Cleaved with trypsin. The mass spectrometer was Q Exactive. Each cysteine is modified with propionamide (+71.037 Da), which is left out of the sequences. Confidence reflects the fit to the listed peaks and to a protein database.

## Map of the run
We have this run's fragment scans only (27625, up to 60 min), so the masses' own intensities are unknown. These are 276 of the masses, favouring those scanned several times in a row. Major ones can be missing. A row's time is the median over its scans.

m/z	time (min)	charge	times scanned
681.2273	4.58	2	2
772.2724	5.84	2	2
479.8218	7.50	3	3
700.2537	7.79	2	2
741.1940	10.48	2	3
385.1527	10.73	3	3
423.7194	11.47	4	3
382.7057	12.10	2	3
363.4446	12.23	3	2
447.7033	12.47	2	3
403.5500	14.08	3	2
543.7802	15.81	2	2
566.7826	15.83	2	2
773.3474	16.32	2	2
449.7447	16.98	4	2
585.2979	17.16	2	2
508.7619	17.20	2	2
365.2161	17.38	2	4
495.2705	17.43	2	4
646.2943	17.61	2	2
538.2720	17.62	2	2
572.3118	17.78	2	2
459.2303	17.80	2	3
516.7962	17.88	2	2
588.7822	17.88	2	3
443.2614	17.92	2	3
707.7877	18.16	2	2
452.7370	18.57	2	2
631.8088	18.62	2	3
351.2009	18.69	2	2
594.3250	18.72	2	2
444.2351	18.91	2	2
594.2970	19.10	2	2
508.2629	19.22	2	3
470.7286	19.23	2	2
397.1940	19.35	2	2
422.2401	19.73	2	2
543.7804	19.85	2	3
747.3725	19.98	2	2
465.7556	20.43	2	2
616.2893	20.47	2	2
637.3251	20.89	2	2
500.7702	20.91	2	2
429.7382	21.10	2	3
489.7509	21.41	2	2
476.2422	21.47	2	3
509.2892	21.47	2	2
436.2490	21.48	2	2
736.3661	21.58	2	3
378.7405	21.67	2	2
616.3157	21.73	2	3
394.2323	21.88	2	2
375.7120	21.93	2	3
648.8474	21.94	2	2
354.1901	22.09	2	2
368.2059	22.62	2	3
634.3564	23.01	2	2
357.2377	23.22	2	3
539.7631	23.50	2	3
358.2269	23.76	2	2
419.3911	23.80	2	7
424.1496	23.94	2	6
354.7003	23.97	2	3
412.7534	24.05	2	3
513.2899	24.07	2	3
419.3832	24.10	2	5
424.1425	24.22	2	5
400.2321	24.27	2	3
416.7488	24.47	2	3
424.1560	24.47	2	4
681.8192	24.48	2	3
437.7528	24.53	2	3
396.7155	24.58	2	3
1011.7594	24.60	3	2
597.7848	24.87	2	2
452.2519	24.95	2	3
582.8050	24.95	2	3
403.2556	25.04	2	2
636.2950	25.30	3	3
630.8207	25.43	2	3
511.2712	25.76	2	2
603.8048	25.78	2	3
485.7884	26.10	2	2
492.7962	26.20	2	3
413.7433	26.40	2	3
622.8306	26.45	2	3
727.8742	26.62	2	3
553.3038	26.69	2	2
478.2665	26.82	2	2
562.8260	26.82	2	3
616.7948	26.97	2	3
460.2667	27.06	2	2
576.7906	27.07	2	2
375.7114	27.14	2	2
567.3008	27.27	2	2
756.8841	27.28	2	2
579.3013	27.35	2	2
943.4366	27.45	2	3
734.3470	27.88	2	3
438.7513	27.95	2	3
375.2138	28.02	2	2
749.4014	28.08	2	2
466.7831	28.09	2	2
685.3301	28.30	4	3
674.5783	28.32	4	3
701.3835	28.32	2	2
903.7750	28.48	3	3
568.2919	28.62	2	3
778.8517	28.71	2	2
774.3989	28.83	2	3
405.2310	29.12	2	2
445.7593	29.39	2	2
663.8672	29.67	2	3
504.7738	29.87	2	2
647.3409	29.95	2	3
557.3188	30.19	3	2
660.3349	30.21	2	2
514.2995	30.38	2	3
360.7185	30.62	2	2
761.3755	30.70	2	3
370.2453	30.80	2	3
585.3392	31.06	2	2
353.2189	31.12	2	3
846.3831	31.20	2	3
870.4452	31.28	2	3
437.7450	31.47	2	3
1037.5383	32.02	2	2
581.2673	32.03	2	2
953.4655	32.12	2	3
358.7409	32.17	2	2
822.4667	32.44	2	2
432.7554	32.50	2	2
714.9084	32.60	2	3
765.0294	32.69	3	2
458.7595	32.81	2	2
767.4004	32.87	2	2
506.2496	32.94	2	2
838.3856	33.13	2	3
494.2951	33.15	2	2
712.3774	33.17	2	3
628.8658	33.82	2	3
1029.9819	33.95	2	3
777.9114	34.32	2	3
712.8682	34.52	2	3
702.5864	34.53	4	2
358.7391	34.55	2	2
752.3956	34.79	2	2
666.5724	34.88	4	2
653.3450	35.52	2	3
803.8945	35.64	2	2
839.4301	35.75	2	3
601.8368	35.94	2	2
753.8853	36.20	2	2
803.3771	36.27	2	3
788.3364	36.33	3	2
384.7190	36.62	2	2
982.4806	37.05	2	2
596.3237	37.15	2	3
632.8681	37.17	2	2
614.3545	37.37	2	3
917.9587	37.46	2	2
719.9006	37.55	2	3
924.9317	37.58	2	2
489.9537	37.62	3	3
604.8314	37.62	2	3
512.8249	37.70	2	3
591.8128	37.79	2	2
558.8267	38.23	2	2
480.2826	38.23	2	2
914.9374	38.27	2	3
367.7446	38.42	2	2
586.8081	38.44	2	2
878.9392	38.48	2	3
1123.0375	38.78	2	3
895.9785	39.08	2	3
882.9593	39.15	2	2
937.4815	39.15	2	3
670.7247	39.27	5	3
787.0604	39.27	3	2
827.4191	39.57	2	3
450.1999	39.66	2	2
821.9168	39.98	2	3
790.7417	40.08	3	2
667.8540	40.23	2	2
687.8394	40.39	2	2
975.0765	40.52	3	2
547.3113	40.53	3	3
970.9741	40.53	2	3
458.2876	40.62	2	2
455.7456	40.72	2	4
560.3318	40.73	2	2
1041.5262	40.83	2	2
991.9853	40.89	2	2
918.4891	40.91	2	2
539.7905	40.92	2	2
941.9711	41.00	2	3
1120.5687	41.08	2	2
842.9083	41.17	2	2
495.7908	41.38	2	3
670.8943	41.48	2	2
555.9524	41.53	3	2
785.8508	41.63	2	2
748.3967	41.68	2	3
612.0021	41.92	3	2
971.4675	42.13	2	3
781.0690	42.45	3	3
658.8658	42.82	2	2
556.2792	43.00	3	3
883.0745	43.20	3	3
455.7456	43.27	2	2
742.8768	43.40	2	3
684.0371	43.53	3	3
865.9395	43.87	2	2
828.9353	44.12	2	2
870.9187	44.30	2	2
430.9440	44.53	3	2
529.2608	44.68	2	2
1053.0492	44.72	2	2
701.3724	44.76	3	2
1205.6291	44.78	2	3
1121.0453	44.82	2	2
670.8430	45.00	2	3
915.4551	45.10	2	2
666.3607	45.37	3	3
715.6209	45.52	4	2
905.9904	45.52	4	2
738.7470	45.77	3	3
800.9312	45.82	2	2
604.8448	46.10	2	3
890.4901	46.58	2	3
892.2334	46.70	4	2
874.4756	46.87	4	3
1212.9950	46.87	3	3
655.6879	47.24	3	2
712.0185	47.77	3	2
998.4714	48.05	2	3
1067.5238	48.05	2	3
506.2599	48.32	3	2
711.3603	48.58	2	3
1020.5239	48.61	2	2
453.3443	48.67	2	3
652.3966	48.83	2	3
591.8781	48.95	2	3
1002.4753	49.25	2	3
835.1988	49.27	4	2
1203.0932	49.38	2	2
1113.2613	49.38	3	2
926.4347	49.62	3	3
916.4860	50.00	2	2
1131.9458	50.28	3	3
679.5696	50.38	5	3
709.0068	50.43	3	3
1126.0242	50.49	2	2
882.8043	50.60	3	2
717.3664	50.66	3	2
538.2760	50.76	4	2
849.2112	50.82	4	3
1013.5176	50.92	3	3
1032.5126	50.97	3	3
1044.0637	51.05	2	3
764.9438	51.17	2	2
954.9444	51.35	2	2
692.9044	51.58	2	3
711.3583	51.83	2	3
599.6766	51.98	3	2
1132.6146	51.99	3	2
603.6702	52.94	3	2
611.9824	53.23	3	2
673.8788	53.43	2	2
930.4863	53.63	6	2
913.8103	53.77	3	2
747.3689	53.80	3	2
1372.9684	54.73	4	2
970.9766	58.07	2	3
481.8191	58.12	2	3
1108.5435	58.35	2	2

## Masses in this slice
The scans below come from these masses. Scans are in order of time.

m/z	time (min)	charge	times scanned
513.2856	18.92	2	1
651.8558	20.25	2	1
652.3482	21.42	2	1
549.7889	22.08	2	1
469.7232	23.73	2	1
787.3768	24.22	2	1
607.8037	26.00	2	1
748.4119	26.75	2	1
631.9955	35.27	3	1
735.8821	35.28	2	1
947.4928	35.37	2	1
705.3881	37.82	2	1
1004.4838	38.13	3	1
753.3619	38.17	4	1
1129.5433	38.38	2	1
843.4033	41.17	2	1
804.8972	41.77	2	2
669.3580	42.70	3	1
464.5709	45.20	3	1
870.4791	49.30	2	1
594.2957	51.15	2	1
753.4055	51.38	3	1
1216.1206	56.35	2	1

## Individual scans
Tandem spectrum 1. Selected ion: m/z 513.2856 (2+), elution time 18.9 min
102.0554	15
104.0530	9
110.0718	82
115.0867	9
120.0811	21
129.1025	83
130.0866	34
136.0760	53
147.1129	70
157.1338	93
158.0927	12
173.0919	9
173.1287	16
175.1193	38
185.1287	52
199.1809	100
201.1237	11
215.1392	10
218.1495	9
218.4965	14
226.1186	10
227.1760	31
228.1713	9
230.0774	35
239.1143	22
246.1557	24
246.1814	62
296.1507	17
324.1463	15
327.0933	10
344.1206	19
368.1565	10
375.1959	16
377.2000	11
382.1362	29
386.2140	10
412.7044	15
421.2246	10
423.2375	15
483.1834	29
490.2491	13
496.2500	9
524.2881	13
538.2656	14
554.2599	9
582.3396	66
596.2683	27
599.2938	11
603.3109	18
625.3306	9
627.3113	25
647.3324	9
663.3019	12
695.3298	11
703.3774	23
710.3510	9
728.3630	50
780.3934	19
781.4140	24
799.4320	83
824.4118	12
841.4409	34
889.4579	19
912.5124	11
Call: ALLTHEDVK
Estimated confidence: 99%
Not ruled out: nothing close
Fragment assignments: {"102.0554": "imm. E", "110.0718": "imm. H", "129.1025": "y1-H2O", "130.0866": "y1-NH3", "147.1129": "y1", "157.1338": "a2", "185.1287": "b2", "228.1713": "y2-H2O", "246.1814": "y2", "368.1565": "int THE", "382.1362": "int HED", "421.2246": "y7 2+", "483.1834": "int THED", "490.2491": "y4", "627.3113": "y5", "710.3510": "y6-H2O", "728.3630": "y6", "780.3934": "b7", "824.4118": "y7-NH3", "841.4409": "y7"}

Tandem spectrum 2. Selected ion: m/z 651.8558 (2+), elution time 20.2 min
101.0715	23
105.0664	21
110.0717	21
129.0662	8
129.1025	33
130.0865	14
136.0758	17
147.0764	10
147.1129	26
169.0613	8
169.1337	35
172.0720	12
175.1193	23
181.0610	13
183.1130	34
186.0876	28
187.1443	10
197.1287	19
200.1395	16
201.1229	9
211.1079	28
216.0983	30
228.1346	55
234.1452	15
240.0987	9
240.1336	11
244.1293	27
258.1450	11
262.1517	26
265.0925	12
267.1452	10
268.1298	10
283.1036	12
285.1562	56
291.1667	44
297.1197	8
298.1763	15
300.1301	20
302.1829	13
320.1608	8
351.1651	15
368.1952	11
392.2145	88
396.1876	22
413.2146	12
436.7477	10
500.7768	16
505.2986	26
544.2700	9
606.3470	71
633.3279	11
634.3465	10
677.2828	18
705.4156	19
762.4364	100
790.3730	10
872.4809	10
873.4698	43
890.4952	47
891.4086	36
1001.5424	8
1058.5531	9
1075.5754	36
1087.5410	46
Call: LNGQQGVTITGSK
Estimated confidence: 99%
Not ruled out: nothing close
Fragment assignments: {"101.0715": "imm. Q", "129.1025": "y1-H2O", "130.0865": "y1-NH3", "147.1129": "y1", "172.0720": "int NG", "183.1130": "int VT-H2O", "186.0876": "int GQ", "200.1395": "a2", "201.1229": "int VT", "211.1079": "b2-NH3", "228.1346": "b2", "234.1452": "y2", "240.1336": "int GVT-H2O", "258.1450": "int GVT", "267.1452": "b3-H2O", "268.1298": "b3-NH3", "285.1562": "b3", "291.1667": "y3", "300.1301": "int NGQ", "392.2145": "y4", "396.1876": "b4-NH3", "413.2146": "b4", "436.7477": "y9-H2O 2+", "500.7768": "y10-H2O 2+", "505.2986": "y5", "606.3470": "y6", "705.4156": "y7", "762.4364": "y8", "872.4809": "y9-H2O", "873.4698": "y9-NH3", "890.4952": "y9", "1058.5531": "y11-NH3", "1075.5754": "y11"}

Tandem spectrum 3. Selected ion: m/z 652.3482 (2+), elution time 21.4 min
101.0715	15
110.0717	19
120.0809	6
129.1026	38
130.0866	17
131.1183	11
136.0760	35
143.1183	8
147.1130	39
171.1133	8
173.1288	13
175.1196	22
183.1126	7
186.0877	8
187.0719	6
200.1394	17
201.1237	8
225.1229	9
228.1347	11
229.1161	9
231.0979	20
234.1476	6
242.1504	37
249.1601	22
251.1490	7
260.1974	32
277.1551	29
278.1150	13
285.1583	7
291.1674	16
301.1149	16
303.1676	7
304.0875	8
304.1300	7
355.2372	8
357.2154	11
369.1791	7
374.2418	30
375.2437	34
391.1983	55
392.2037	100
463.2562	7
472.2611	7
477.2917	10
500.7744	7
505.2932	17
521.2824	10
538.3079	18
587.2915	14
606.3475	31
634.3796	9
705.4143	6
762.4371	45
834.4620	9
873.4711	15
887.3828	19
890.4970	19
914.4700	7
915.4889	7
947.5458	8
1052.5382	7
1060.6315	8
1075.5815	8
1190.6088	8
Relative to scan 2, the neutral mass is about 0.98 Da heavier. Shared peaks include scan 2's y2, y3, y5, y6, y7, y8, y9 and y11. Shifted by that mass: that scan's b2 to 229.1161.
Call: LN(deam)GQQGVTITGSK
Estimated confidence: 98%
Not ruled out: nothing close
Fragment assignments: {"101.0715": "imm. Q", "129.1026": "y1-H2O", "130.0866": "y1-NH3", "147.1130": "y1", "201.1237": "a2", "229.1161": "b2", "234.1476": "y2", "285.1583": "int QGV", "291.1674": "y3", "301.1149": "int N(deam)GQ", "500.7744": "y10-H2O 2+", "505.2932": "y5", "587.2915": "y12-NH3 2+", "606.3475": "y6", "705.4143": "y7", "762.4371": "y8", "873.4711": "y9-NH3", "890.4970": "y9", "1052.5382": "b11-H2O", "1075.5815": "y11", "1190.6088": "y12"}

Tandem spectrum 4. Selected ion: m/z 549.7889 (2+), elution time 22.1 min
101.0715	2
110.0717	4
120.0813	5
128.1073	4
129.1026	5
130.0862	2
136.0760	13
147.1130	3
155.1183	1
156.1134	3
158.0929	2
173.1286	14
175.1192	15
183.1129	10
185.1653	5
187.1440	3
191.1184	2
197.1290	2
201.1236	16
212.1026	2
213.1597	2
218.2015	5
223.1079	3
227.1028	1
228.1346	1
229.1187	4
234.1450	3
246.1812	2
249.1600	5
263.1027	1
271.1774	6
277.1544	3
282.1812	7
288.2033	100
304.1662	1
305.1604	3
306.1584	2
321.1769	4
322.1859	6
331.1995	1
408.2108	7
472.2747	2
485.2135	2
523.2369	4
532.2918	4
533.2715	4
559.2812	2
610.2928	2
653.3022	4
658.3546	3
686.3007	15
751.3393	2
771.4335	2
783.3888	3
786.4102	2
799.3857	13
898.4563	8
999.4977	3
Call: VTVIYDSSSK
Estimated confidence: 99%
Not ruled out: nothing close
Fragment assignments: {"129.1026": "y1-H2O", "130.0862": "y1-NH3", "136.0760": "imm. Y", "147.1130": "y1", "173.1286": "a2", "183.1129": "b2-H2O", "201.1236": "b2", "234.1450": "y2", "282.1812": "b3-H2O", "321.1769": "y3", "408.2108": "y4", "523.2369": "y5", "686.3007": "y6", "799.3857": "y7", "898.4563": "y8", "999.4977": "y9"}

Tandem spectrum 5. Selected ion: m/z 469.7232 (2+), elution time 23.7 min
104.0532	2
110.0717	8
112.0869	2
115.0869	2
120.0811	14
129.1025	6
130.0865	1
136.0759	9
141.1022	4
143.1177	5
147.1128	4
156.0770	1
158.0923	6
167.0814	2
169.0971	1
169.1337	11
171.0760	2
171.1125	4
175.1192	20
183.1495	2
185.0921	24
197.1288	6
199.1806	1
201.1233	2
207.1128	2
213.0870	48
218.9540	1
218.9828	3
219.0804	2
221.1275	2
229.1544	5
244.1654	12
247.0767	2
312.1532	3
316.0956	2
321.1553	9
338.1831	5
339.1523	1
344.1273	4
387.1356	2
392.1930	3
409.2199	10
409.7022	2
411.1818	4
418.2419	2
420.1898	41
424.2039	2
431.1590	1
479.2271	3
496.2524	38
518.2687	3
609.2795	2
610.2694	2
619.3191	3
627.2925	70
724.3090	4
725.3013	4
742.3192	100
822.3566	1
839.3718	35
Call: VPDMSAYR
Estimated confidence: 99%
Not ruled out: nothing close
Fragment assignments: {"104.0532": "imm. M", "112.0869": "imm. R-NH3", "136.0759": "imm. Y", "158.0923": "y1-NH3", "169.1337": "a2", "175.1192": "y1", "185.0921": "int PD-CO", "197.1288": "b2", "213.0870": "int PD", "219.0804": "int MS", "247.0767": "int DM", "312.1532": "b3", "321.1553": "y2-NH3", "338.1831": "y2", "344.1273": "int PDM", "392.1930": "y3-NH3", "409.2199": "y3", "411.1818": "y7-H2O 2+", "420.1898": "y7 2+", "431.1590": "int PDMS", "479.2271": "y4-NH3", "496.2524": "y4", "609.2795": "y5-H2O", "610.2694": "y5-NH3", "627.2925": "y5", "724.3090": "y6-H2O", "742.3192": "y6", "839.3718": "y7"}

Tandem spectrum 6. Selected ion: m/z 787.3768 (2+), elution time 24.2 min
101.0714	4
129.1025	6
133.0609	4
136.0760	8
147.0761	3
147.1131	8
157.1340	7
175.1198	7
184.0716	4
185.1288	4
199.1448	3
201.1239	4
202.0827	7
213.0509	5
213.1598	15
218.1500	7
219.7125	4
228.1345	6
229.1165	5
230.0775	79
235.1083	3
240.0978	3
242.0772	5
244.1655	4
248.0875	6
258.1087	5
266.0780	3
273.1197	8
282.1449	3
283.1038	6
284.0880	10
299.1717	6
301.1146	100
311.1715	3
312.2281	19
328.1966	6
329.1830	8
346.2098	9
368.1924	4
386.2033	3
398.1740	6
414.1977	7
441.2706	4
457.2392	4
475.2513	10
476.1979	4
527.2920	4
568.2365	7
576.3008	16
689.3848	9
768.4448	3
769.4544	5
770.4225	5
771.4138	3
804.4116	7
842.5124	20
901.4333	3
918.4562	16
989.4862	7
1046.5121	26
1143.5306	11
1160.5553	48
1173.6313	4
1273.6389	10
Call: NDAINGANDLTEQAK
Estimated confidence: 99%
Not ruled out: nothing close
Fragment assignments: {"101.0714": "imm. Q", "129.1025": "y1-H2O", "147.1131": "y1", "157.1340": "int AI-CO", "185.1288": "int AI", "201.1239": "y2-NH3", "202.0827": "a2", "213.0509": "b2-NH3", "218.1500": "y2", "228.1345": "int IN", "229.1165": "int DL", "230.0775": "b2", "240.0978": "int EQ-H2O", "258.1087": "int EQ", "273.1197": "a3", "283.1038": "b3-H2O", "284.0880": "b3-NH3", "299.1717": "int AIN", "301.1146": "b3", "328.1966": "y3-H2O", "329.1830": "y3-NH3", "346.2098": "y3", "386.2033": "a4", "414.1977": "b4", "457.2392": "y4-H2O", "475.2513": "y4", "568.2365": "b6-NH3", "576.3008": "y5", "689.3848": "y6", "804.4116": "y7", "901.4333": "y8-NH3", "918.4562": "y8", "989.4862": "y9", "1046.5121": "y10", "1143.5306": "y11-NH3", "1160.5553": "y11", "1273.6389": "y12"}

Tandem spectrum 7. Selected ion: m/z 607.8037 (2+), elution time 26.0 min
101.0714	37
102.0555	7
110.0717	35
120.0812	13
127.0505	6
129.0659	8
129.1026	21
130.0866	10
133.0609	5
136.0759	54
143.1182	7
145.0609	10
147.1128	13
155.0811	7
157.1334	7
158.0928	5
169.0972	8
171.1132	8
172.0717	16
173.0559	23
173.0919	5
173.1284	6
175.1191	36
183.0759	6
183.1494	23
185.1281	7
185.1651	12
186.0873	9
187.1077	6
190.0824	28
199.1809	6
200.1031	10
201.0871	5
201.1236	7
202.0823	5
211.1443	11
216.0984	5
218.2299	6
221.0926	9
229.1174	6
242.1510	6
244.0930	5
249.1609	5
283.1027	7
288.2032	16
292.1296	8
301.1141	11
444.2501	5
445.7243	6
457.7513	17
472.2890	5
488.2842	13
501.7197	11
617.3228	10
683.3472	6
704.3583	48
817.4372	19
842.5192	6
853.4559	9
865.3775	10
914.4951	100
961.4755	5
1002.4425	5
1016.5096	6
Call: DGQPLSEAEIR
Estimated confidence: 99%
Not ruled out: nothing close
Fragment assignments: {"101.0714": "imm. Q", "102.0555": "imm. E", "145.0609": "a2", "158.0928": "y1-NH3", "173.0559": "b2", "175.1191": "y1", "283.1027": "b3-H2O", "288.2032": "y2", "301.1141": "b3", "457.7513": "y8 2+", "488.2842": "y4", "617.3228": "y5", "704.3583": "y6", "817.4372": "y7", "914.4951": "y8"}

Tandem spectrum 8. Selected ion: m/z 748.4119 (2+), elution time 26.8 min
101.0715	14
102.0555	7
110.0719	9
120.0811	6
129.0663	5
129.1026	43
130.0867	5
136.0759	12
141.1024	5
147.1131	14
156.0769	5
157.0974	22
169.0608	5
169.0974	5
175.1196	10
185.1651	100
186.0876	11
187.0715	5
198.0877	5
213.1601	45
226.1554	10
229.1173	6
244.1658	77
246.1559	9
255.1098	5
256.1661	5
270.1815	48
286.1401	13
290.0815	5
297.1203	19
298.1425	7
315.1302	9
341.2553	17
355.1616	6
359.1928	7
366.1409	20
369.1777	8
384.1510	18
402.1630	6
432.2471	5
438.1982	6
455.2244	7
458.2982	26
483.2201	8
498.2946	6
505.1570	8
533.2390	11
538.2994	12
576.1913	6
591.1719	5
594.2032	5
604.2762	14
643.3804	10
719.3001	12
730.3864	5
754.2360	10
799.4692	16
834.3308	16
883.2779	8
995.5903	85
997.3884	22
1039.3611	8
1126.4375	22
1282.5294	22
Call: EGQSVPVGVGQPTLK
Estimated confidence: 99%
Not ruled out: nothing close
Fragment assignments: {"101.0715": "imm. Q", "102.0555": "a1", "129.1026": "y1-H2O", "130.0867": "y1-NH3", "147.1131": "y1", "169.0608": "b2-H2O", "187.0715": "b2", "256.1661": "int VGV", "297.1203": "b3-H2O", "315.1302": "b3", "384.1510": "b4-H2O", "402.1630": "b4", "458.2982": "y4", "483.2201": "b5-H2O", "498.2946": "y10 2+", "538.2994": "int PVGVGQ", "643.3804": "y6", "799.4692": "y8", "995.5903": "y10"}

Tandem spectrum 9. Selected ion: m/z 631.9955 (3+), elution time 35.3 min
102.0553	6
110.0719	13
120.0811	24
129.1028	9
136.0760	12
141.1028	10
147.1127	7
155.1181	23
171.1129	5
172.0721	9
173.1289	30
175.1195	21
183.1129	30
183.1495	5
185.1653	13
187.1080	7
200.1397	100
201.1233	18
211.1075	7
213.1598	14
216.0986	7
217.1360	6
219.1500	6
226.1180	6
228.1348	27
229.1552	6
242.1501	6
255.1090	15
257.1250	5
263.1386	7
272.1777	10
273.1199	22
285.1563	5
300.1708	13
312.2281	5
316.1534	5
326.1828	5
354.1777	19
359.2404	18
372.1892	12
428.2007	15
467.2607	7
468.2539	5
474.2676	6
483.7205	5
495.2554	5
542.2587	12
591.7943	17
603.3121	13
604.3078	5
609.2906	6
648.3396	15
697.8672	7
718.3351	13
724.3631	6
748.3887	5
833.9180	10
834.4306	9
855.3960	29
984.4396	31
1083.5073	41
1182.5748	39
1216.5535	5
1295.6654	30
Call: NLGNTVIVVEHDEDAIR
Estimated confidence: 99%
Not ruled out: nothing close
Fragment assignments: {"102.0553": "imm. E", "110.0719": "imm. H", "171.1129": "int LG", "172.0721": "int GN", "173.1289": "int TV-CO", "175.1195": "y1", "183.1129": "int TV-H2O", "185.1653": "int VI-CO", "200.1397": "a2", "201.1233": "int TV", "211.1075": "b2-NH3", "213.1598": "int VI", "216.0986": "int NT", "228.1348": "b2", "255.1090": "int GNT-H2O", "273.1199": "int GNT", "285.1563": "b3", "312.2281": "int VIV", "359.2404": "y3", "372.1892": "int GNTV", "428.2007": "y7 2+", "474.2676": "y4", "483.7205": "y8-H2O 2+", "542.2587": "y9 2+", "591.7943": "y10 2+", "603.3121": "y5", "648.3396": "y11 2+", "697.8672": "y12 2+", "718.3351": "y6", "748.3887": "y13 2+", "833.9180": "y15 2+", "855.3960": "y7", "984.4396": "y8", "1083.5073": "y9", "1182.5748": "y10", "1295.6654": "y11"}

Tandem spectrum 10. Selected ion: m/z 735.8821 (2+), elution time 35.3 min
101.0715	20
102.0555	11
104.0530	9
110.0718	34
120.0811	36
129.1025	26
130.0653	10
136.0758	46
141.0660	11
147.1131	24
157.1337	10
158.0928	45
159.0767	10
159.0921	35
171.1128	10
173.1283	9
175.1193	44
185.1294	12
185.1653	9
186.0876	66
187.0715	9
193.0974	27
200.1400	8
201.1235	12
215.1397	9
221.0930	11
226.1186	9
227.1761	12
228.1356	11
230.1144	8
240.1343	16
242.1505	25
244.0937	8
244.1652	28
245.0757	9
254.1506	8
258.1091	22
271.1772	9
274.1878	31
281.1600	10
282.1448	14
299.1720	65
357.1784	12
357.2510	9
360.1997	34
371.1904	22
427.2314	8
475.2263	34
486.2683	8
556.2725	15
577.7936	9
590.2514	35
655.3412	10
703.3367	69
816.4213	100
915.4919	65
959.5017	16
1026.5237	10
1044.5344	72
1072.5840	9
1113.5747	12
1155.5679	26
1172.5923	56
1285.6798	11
Call: NALQEVIIDDNAR
Estimated confidence: 99%
Not ruled out: nothing close
Fragment assignments: {"101.0715": "imm. Q", "102.0555": "imm. E", "157.1337": "int AL-CO", "158.0928": "a2", "175.1193": "y1", "185.1294": "int AL", "186.0876": "b2", "227.1761": "int II", "230.1144": "int QE-CO", "242.1505": "int LQ", "258.1091": "int QE", "271.1772": "a3", "281.1600": "b3-H2O", "282.1448": "b3-NH3", "299.1720": "b3", "357.1784": "int QEV", "360.1997": "y3", "371.1904": "int LQE", "427.2314": "b4", "475.2263": "y4", "556.2725": "b5", "577.7936": "y10-H2O 2+", "590.2514": "y5", "655.3412": "b6", "703.3367": "y6", "816.4213": "y7", "915.4919": "y8", "1026.5237": "y9-H2O", "1044.5344": "y9", "1155.5679": "y10-NH3", "1172.5923": "y10", "1285.6798": "y11"}

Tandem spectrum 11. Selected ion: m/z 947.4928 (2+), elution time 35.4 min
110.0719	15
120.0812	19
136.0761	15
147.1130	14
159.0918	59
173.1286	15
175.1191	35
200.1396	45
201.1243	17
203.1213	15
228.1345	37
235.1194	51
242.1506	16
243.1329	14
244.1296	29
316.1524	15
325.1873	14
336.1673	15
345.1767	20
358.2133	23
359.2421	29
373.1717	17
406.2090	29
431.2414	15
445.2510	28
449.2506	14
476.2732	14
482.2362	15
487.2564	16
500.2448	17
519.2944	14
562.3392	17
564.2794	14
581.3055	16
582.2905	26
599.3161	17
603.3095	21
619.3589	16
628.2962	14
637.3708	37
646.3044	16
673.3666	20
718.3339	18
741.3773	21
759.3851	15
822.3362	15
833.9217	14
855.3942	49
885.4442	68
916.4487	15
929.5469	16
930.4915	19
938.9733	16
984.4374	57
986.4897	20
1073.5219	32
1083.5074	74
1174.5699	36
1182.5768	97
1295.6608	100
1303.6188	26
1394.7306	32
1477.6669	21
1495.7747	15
Same neutral mass as scan 9, at another charge and at about the same time. Shared peaks include that scan's y5, y6, y7, y8, y9, y10, y11 and y15 2+.
Call: NLGNTVIVVEHDEDAIR
Estimated confidence: 99%
Not ruled out: nothing close
Fragment assignments: {"110.0719": "imm. H", "173.1286": "int TV-CO", "175.1191": "y1", "200.1396": "a2", "201.1243": "int TV", "228.1345": "b2", "359.2421": "y3", "482.2362": "b5-H2O", "500.2448": "b5", "581.3055": "b6-H2O", "582.2905": "b6-NH3", "599.3161": "b6", "603.3095": "y5", "718.3339": "y6", "833.9217": "y15 2+", "855.3942": "y7", "938.9733": "parent-NH3 2+", "984.4374": "y8", "1083.5074": "y9", "1182.5768": "y10", "1295.6608": "y11", "1394.7306": "y12", "1495.7747": "y13"}

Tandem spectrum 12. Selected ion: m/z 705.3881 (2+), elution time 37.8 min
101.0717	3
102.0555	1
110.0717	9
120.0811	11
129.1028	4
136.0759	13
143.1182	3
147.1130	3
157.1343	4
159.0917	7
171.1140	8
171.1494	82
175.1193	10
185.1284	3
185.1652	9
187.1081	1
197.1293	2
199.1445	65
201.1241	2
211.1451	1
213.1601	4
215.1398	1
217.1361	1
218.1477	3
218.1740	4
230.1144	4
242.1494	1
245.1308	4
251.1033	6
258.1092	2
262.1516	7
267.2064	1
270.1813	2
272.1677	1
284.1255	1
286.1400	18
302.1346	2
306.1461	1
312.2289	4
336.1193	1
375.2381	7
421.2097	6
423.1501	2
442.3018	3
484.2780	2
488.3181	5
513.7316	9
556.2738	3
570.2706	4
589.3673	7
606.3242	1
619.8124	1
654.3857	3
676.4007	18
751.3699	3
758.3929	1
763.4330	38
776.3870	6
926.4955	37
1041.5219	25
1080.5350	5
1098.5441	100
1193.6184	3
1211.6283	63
Call: VVIGDYSSTILSR
Estimated confidence: 99%
Not ruled out: nothing close
Fragment assignments: {"136.0759": "imm. Y", "143.1182": "int IG-CO", "171.1140": "int IG", "171.1494": "a2", "175.1193": "y1", "185.1652": "int VI-CO", "197.1293": "int TI-H2O", "199.1445": "b2", "201.1241": "int LS", "213.1601": "int VI", "215.1398": "int TI", "251.1033": "int YS", "262.1516": "y2", "270.1813": "int VIG", "286.1400": "int IGD", "312.2289": "b3", "336.1193": "int GDY", "375.2381": "y3", "423.1501": "int GDYS", "484.2780": "b5", "488.3181": "y4", "589.3673": "y5", "606.3242": "y11 2+", "676.4007": "y6", "763.4330": "y7", "926.4955": "y8", "1041.5219": "y9", "1080.5350": "y10-H2O", "1098.5441": "y10", "1193.6184": "y11-H2O", "1211.6283": "y11"}

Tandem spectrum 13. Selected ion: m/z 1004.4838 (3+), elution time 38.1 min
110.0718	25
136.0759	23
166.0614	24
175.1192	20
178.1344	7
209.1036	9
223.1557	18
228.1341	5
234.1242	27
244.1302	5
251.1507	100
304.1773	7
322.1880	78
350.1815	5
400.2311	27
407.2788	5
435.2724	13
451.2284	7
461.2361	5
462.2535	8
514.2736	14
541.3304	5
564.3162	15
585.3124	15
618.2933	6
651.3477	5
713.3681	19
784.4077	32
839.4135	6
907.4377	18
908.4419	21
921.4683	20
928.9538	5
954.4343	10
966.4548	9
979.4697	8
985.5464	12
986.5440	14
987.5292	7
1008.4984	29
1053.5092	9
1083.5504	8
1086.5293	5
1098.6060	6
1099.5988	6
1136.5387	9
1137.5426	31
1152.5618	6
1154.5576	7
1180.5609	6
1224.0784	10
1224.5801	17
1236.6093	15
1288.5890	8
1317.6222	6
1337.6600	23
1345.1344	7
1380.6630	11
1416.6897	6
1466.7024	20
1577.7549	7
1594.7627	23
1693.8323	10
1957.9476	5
Call: LHALESGMDVTYVQETVESHAQANPQR picked at isotope +1
Estimated confidence: 99%
Not ruled out: nothing close
Fragment assignments: {"110.0718": "imm. H", "136.0759": "imm. Y", "175.1192": "y1", "209.1036": "int HA", "223.1557": "a2", "228.1341": "int VQ", "251.1507": "b2", "304.1773": "b3-H2O", "322.1880": "b3", "400.2311": "y3", "407.2788": "a4", "435.2724": "b4", "451.2284": "int HALE", "461.2361": "y8 2+", "514.2736": "y4", "564.3162": "b5", "585.3124": "y5", "651.3477": "b6", "713.3681": "y6", "784.4077": "y7", "839.4135": "b8", "921.4683": "y8", "928.9538": "y16 2+", "954.4343": "b9", "966.4548": "y26 3+", "979.4697": "y17 2+", "1008.4984": "y9", "1053.5092": "b10", "1086.5293": "y19 2+", "1136.5387": "b11-H2O", "1137.5426": "y10", "1154.5576": "b11", "1180.5609": "y21 2+", "1224.0784": "y22 2+", "1224.5801": "y22 2+ isotope", "1236.6093": "y11", "1288.5890": "y23 2+", "1317.6222": "b12", "1337.6600": "y12", "1345.1344": "y24 2+", "1380.6630": "y25 2+", "1416.6897": "b13", "1466.7024": "y13", "1594.7627": "y14", "1693.8323": "y15", "1957.9476": "y17"}

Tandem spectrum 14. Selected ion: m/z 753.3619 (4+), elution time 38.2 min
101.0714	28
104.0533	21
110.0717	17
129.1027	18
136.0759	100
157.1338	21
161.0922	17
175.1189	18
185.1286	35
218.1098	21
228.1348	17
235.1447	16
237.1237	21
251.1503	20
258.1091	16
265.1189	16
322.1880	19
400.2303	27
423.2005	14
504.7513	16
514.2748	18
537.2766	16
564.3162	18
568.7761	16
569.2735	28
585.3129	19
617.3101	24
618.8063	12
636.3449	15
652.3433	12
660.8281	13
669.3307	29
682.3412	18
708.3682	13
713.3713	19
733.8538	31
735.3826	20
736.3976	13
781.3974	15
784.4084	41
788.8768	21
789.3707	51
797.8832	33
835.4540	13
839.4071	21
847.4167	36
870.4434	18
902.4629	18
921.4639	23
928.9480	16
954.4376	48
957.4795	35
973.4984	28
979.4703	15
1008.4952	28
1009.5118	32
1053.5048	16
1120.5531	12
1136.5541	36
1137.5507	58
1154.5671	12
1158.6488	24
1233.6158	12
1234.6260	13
Call: LHALESGMDVTYVQETVESHAQANPQR
Estimated confidence: 99%
Not ruled out: nothing close
Fragment assignments: {"101.0714": "imm. Q", "104.0533": "imm. M", "110.0717": "imm. H", "136.0759": "imm. Y", "157.1338": "int AL-CO", "175.1189": "y1", "185.1286": "int AL", "228.1348": "int VQ", "237.1237": "int TY-CO", "251.1503": "b2", "258.1091": "int QE", "265.1189": "int TY", "322.1880": "b3", "400.2303": "y3", "504.7513": "y9 2+", "514.2748": "y4", "564.3162": "b5", "568.7761": "b11-H2O 2+", "569.2735": "y10 2+", "585.3129": "y5", "618.8063": "y11 2+", "669.3307": "y12 2+", "708.3682": "b7", "713.3713": "y6", "733.8538": "y13 2+", "784.4084": "y7", "788.8768": "y14-H2O 2+", "789.3707": "y14-NH3 2+", "797.8832": "y14 2+", "839.4071": "b8", "847.4167": "y15 2+", "921.4639": "y8", "928.9480": "y16 2+", "954.4376": "b9", "979.4703": "y17 2+", "1008.4952": "y9", "1053.5048": "b10", "1136.5541": "b11-H2O", "1137.5507": "y10"}

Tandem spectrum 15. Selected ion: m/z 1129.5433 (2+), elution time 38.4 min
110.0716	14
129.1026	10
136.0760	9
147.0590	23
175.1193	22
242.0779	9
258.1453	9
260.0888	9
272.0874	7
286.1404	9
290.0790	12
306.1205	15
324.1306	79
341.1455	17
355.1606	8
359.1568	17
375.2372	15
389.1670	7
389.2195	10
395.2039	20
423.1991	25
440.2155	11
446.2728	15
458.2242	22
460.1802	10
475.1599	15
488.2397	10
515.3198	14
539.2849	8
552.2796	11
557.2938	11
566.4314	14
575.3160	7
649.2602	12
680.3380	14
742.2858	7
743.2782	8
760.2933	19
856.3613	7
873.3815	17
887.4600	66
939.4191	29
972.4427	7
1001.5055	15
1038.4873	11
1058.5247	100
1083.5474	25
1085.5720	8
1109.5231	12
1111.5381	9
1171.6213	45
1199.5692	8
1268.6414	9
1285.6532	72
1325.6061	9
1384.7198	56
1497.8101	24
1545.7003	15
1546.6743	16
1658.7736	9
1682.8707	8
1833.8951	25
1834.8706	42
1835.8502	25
Call: DGLCDGQIVNIGNPTNEASIR picked at isotope +1
Estimated confidence: 90%
Not ruled out: nothing close
Fragment assignments: {"175.1193": "y1", "258.1453": "a3", "286.1404": "b3", "290.0790": "int CD", "375.2372": "y3", "446.2728": "y4", "460.1802": "b4", "475.1599": "int CDGQ", "575.3160": "y5", "742.2858": "b7-H2O", "743.2782": "b7-NH3", "760.2933": "b7", "856.3613": "b8-NH3", "873.3815": "b8", "887.4600": "y8", "972.4427": "b9", "1001.5055": "y9", "1058.5247": "y10", "1171.6213": "y11", "1199.5692": "b11", "1268.6414": "y12-NH3", "1285.6532": "y12", "1384.7198": "y13", "1497.8101": "y14", "1682.8707": "y16"}

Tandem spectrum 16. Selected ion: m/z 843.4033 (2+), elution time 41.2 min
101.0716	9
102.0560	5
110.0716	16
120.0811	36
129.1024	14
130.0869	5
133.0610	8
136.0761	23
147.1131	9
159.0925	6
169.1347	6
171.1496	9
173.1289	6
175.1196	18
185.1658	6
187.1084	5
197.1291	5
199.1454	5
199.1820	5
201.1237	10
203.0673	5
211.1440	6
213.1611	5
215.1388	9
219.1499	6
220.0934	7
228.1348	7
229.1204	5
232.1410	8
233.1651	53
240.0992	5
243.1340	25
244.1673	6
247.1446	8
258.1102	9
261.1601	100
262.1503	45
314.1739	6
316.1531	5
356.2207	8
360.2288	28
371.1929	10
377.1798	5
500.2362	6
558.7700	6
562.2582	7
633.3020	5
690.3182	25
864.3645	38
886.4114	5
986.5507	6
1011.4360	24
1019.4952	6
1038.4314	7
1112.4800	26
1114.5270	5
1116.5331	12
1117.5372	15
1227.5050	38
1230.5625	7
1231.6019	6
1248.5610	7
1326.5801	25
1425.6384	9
Call: LFVVDTFCGANADSR
Estimated confidence: 99%
Not ruled out: nothing close
Fragment assignments: {"120.0811": "imm. F", "171.1496": "int VV-CO", "175.1196": "y1", "199.1454": "int VV", "203.0673": "int DS", "219.1499": "int FV-CO", "233.1651": "a2", "247.1446": "int FV", "261.1601": "b2", "262.1503": "y2", "314.1739": "int VVD", "316.1531": "int VDT", "360.2288": "b3", "377.1798": "y3", "562.2582": "y5", "633.3020": "y6", "690.3182": "y7", "864.3645": "y8", "1011.4360": "y9", "1112.4800": "y10", "1227.5050": "y11", "1326.5801": "y12", "1425.6384": "y13"}

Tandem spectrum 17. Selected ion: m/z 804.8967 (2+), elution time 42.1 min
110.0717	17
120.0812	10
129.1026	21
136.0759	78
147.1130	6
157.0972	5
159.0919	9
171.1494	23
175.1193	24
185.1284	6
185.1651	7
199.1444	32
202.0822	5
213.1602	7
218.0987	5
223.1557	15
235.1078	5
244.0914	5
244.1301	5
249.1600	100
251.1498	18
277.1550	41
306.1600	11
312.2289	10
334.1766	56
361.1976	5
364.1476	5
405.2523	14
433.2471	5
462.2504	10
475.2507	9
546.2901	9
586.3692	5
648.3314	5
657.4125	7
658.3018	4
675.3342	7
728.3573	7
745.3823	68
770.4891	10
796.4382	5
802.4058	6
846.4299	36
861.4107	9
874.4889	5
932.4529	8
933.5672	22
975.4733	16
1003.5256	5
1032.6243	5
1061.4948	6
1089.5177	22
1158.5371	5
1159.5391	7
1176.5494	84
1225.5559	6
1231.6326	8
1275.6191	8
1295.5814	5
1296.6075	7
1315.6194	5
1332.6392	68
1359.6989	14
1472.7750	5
Call: YIGVSNETPWGVMR
Estimated confidence: 99%
Not ruled out: nothing close
Fragment assignments: {"129.1026": "int GV-CO", "136.0759": "imm. Y", "157.0972": "int GV", "159.0919": "imm. W", "175.1193": "y1", "202.0822": "int SN", "244.0914": "int NE", "244.1301": "int GVS", "249.1600": "a2", "277.1550": "b2", "306.1600": "y2", "334.1766": "b3", "405.2523": "a4", "433.2471": "b4", "462.2504": "y4", "648.3314": "y5", "728.3573": "y6-NH3", "745.3823": "y6", "846.4299": "y7", "975.4733": "y8", "1089.5177": "y9", "1158.5371": "y10-H2O", "1159.5391": "y10-H2O isotope", "1176.5494": "y10", "1275.6191": "y11", "1315.6194": "y12-NH3", "1332.6392": "y12"}

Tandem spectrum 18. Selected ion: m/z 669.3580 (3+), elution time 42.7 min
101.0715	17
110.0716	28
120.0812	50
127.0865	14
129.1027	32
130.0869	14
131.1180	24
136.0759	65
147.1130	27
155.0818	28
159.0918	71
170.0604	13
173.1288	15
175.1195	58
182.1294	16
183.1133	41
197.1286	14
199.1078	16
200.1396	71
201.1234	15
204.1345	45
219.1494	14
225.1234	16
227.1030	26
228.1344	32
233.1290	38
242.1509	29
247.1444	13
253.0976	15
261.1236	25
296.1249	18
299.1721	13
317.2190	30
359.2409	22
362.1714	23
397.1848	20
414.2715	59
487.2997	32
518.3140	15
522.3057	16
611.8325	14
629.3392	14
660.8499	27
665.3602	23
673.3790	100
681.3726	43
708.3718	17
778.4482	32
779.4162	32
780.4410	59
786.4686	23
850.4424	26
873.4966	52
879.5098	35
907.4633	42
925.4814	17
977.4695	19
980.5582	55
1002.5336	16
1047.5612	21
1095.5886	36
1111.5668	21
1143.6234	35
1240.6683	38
Call: ITVHAGEAAGPESIWQAIR
Estimated confidence: 99%
Not ruled out: nothing close
Fragment assignments: {"101.0715": "imm. Q", "110.0716": "imm. H", "159.0918": "imm. W", "175.1195": "y1", "197.1286": "b2-H2O", "359.2409": "y3", "487.2997": "y4", "522.3057": "b5", "673.3790": "y5", "708.3718": "b7", "786.4686": "y6", "850.4424": "b9", "873.4966": "y7", "907.4633": "b10", "1002.5336": "y8"}

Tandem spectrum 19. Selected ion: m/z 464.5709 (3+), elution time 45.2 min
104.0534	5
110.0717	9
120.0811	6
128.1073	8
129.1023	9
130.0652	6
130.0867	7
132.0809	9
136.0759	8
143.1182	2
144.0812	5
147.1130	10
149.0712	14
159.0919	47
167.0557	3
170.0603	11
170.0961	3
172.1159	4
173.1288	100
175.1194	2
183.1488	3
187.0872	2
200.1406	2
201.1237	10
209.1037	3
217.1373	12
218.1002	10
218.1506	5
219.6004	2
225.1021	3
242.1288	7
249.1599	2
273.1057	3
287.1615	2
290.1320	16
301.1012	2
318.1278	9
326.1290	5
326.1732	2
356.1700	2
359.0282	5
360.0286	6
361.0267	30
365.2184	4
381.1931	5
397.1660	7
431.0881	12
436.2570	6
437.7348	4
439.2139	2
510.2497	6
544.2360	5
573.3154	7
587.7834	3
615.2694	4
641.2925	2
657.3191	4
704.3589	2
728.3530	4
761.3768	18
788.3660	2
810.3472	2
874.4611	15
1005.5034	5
Call: SIWMIGMHAFAK
Estimated confidence: 99%
Not ruled out: nothing close
Fragment assignments: {"104.0534": "imm. M", "110.0717": "imm. H", "120.0811": "imm. F", "129.1023": "y1-H2O", "130.0867": "y1-NH3", "147.1130": "y1", "159.0919": "imm. W", "173.1288": "a2", "200.1406": "y2-H2O", "201.1237": "b2", "209.1037": "int HA", "218.1506": "y2", "287.1615": "y5 2+", "290.1320": "int WM-CO", "318.1278": "int WM", "326.1290": "int GMH", "356.1700": "int HAF", "365.2184": "y3", "381.1931": "y7 2+", "397.1660": "int GMHA", "436.2570": "y4", "437.7348": "y8 2+", "439.2139": "int IGMH", "573.3154": "y5", "587.7834": "b10 2+", "704.3589": "y6", "761.3768": "y7", "874.4611": "y8", "1005.5034": "y9"}

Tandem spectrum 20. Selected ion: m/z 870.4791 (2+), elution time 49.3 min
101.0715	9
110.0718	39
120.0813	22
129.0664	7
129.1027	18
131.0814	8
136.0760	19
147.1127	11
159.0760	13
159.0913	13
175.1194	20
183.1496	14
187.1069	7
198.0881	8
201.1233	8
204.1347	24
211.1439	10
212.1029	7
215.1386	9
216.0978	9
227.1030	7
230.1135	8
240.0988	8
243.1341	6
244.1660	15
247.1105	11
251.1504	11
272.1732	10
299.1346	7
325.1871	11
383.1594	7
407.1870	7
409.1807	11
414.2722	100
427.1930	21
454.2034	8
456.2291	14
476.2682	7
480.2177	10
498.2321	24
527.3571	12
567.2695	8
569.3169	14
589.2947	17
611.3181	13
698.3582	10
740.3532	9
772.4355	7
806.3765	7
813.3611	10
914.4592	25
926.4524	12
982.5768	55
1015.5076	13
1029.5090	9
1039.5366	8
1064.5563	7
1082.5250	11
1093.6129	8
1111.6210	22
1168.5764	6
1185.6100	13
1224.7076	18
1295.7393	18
Call: GTGTGAALEPLNMLPIGK
Estimated confidence: 90%
Not ruled out: nothing close
Fragment assignments: {"101.0715": "int GA-CO", "129.0664": "int GA", "129.1027": "y1-H2O", "131.0814": "a2", "147.1127": "y1", "159.0760": "b2", "183.1496": "int PL-CO", "187.1069": "y2-NH3", "198.0881": "b3-H2O", "204.1347": "y2", "211.1439": "int PL", "212.1029": "int TGA-H2O", "215.1386": "int LE-CO", "216.0978": "b3", "227.1030": "int EP", "230.1135": "int TGA", "243.1341": "int LE", "299.1346": "b4-H2O", "325.1871": "int PLN", "414.2722": "y4", "427.1930": "b6-H2O", "456.2291": "int PLNM", "498.2321": "b7-H2O", "527.3571": "y5", "611.3181": "b8-H2O", "740.3532": "b9-H2O", "772.4355": "y7", "982.5768": "y9", "1093.6129": "y10-H2O", "1111.6210": "y10", "1224.7076": "y11", "1295.7393": "y12"}

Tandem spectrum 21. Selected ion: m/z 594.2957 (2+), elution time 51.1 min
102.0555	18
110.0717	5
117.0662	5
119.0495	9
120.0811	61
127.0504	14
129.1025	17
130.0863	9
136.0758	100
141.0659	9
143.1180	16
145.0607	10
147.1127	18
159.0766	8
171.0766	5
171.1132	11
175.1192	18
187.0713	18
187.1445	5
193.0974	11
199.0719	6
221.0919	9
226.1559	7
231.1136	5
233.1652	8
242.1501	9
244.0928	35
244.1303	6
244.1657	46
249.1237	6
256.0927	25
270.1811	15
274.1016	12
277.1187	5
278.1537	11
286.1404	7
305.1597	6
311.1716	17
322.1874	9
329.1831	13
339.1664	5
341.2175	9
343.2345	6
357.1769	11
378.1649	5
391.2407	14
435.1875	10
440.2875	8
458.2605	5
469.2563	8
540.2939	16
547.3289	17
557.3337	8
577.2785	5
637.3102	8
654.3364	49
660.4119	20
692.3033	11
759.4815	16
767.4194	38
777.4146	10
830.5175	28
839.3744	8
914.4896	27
Call: GSEFLNAFFR
Estimated confidence: 50%
Not ruled out: GTDFLNAFFR - 45%
The evidence is split between these peptides.
Fragment assignments (top candidate): {"102.0555": "imm. E", "117.0662": "a2", "120.0811": "imm. F", "127.0504": "b2-H2O", "145.0607": "b2", "175.1192": "y1", "256.0927": "b3-H2O", "274.1016": "b3", "305.1597": "y2-NH3", "322.1874": "y2", "469.2563": "y3", "540.2939": "y4", "637.3102": "y5-NH3", "654.3364": "y5", "767.4194": "y6", "914.4896": "y7"}
Looks chimeric with: KDWFDFYGYVDVPK (3+, m/z 593.62): y1 147.1127, b2 244.1303, y2 244.1657, y3 343.2345, y4 458.2605, y5 557.3337, b4 577.2785, b5 692.3033, y7 777.4146, b6 839.3744

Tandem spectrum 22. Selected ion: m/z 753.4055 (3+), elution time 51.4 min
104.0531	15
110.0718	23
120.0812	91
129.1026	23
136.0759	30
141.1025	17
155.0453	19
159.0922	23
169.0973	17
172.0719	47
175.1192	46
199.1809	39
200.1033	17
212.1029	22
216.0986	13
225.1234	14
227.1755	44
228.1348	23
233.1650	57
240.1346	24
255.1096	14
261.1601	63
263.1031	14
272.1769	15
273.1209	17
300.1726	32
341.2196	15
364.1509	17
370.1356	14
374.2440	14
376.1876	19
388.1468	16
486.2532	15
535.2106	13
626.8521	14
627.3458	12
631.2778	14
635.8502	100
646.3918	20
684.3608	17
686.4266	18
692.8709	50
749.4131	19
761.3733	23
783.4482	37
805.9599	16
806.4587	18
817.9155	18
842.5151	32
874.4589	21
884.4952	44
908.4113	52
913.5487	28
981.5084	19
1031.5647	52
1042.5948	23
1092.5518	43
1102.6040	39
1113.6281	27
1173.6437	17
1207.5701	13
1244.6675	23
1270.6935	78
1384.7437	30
Call: GNTDFILINPAAFTHTSVALR
Estimated confidence: 99%
Not ruled out: nothing close
Fragment assignments: {"110.0718": "imm. H", "120.0812": "imm. F", "141.1025": "int PA-CO", "155.0453": "b2-NH3", "169.0973": "int PA", "172.0719": "b2", "175.1192": "y1", "199.1809": "int IL-CO", "212.1029": "int NP", "216.0986": "int NT", "227.1755": "int IL", "228.1348": "int IN", "240.1346": "int PAA", "255.1096": "b3-H2O", "263.1031": "int DF", "273.1209": "b3", "341.2196": "int LIN", "364.1509": "int TDF", "370.1356": "b4-H2O", "374.2440": "int FIL", "376.1876": "int DFI", "388.1468": "b4", "535.2106": "b5", "631.2778": "b6-NH3", "635.8502": "y12 2+", "646.3918": "y6", "684.3608": "y13-NH3 2+", "692.8709": "y13 2+", "749.4131": "y14 2+", "783.4482": "y7", "805.9599": "y15 2+", "806.4587": "y15 2+ isotope", "884.4952": "y8", "1031.5647": "y9", "1102.6040": "y10", "1173.6437": "y11", "1270.6935": "y12", "1384.7437": "y13"}
Looks chimeric with: FLMAEAGVLVAEVR (2+, m/z 752.91): b2 261.1601, y8 842.5151, y9 913.5487, y10 1042.5948, y11 1113.6281, y12 1244.6675

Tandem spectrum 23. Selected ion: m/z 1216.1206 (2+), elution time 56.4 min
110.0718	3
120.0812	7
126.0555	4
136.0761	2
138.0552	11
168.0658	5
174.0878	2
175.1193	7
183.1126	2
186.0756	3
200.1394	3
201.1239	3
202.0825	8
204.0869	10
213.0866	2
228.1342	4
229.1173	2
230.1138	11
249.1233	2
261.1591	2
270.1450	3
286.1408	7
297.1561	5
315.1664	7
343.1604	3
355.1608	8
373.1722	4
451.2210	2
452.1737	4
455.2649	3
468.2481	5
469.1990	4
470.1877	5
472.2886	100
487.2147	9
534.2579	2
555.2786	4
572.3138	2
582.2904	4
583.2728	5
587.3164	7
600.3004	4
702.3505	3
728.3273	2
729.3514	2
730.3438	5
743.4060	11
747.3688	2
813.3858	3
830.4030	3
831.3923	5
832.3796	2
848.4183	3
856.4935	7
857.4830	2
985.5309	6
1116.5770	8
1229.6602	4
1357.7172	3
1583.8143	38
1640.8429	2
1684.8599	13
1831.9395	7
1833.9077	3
Call: NSLGDLFTPEQLMELGVDPSLR
Estimated confidence: 99%
Not ruled out: nothing close
Fragment assignments: {"120.0812": "imm. F", "174.0878": "a2", "175.1193": "y1", "183.1126": "int SL-H2O", "201.1239": "int SL", "202.0825": "b2", "213.0866": "int DP", "229.1173": "int DL", "249.1233": "int FT", "261.1591": "int LF", "286.1408": "int LGD", "297.1561": "b3-H2O", "315.1664": "b3", "355.1608": "b4-NH3", "373.1722": "int SLGD", "455.2649": "y4-NH3", "468.2481": "int PEQL", "470.1877": "b5-NH3", "472.2886": "y4", "487.2147": "b5", "582.2904": "b6-H2O", "583.2728": "b6-NH3", "587.3164": "y5", "600.3004": "b6", "728.3273": "int PEQLME", "729.3514": "b7-H2O", "730.3438": "b7-NH3", "743.4060": "y7", "747.3688": "b7", "830.4030": "b8-H2O", "831.3923": "b8-NH3", "848.4183": "b8", "856.4935": "y8", "985.5309": "y9", "1116.5770": "y10", "1229.6602": "y11", "1357.7172": "y12", "1583.8143": "y14", "1684.8599": "y15", "1831.9395": "y16"}

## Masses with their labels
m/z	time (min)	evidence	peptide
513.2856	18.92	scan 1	ALLTHEDVK
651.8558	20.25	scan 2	LNGQQGVTITGSK
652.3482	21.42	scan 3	LN(deam)GQQGVTITGSK
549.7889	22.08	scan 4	VTVIYDSSSK
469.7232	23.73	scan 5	VPDMSAYR
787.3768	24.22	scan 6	NDAINGANDLTEQAK
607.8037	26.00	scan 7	DGQPLSEAEIR
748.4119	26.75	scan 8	EGQSVPVGVGQPTLK
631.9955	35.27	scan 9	NLGNTVIVVEHDEDAIR
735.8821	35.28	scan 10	NALQEVIIDDNAR
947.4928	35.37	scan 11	NLGNTVIVVEHDEDAIR
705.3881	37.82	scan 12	VVIGDYSSTILSR
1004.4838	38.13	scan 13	LHALESGMDVTYVQETVESHAQANPQR picked at isotope +1
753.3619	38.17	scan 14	LHALESGMDVTYVQETVESHAQANPQR
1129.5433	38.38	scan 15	DGLCDGQIVNIGNPTNEASIR picked at isotope +1
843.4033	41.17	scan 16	LFVVDTFCGANADSR
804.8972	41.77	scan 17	YIGVSNETPWGVMR
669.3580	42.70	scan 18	ITVHAGEAAGPESIWQAIR
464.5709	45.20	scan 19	SIWMIGMHAFAK
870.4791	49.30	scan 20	GTGTGAALEPLNMLPIGK
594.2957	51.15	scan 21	GSEFLNAFFR (uncertain)
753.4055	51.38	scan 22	GNTDFILINPAAFTHTSVALR
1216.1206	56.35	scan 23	NSLGDLFTPEQLMELGVDPSLR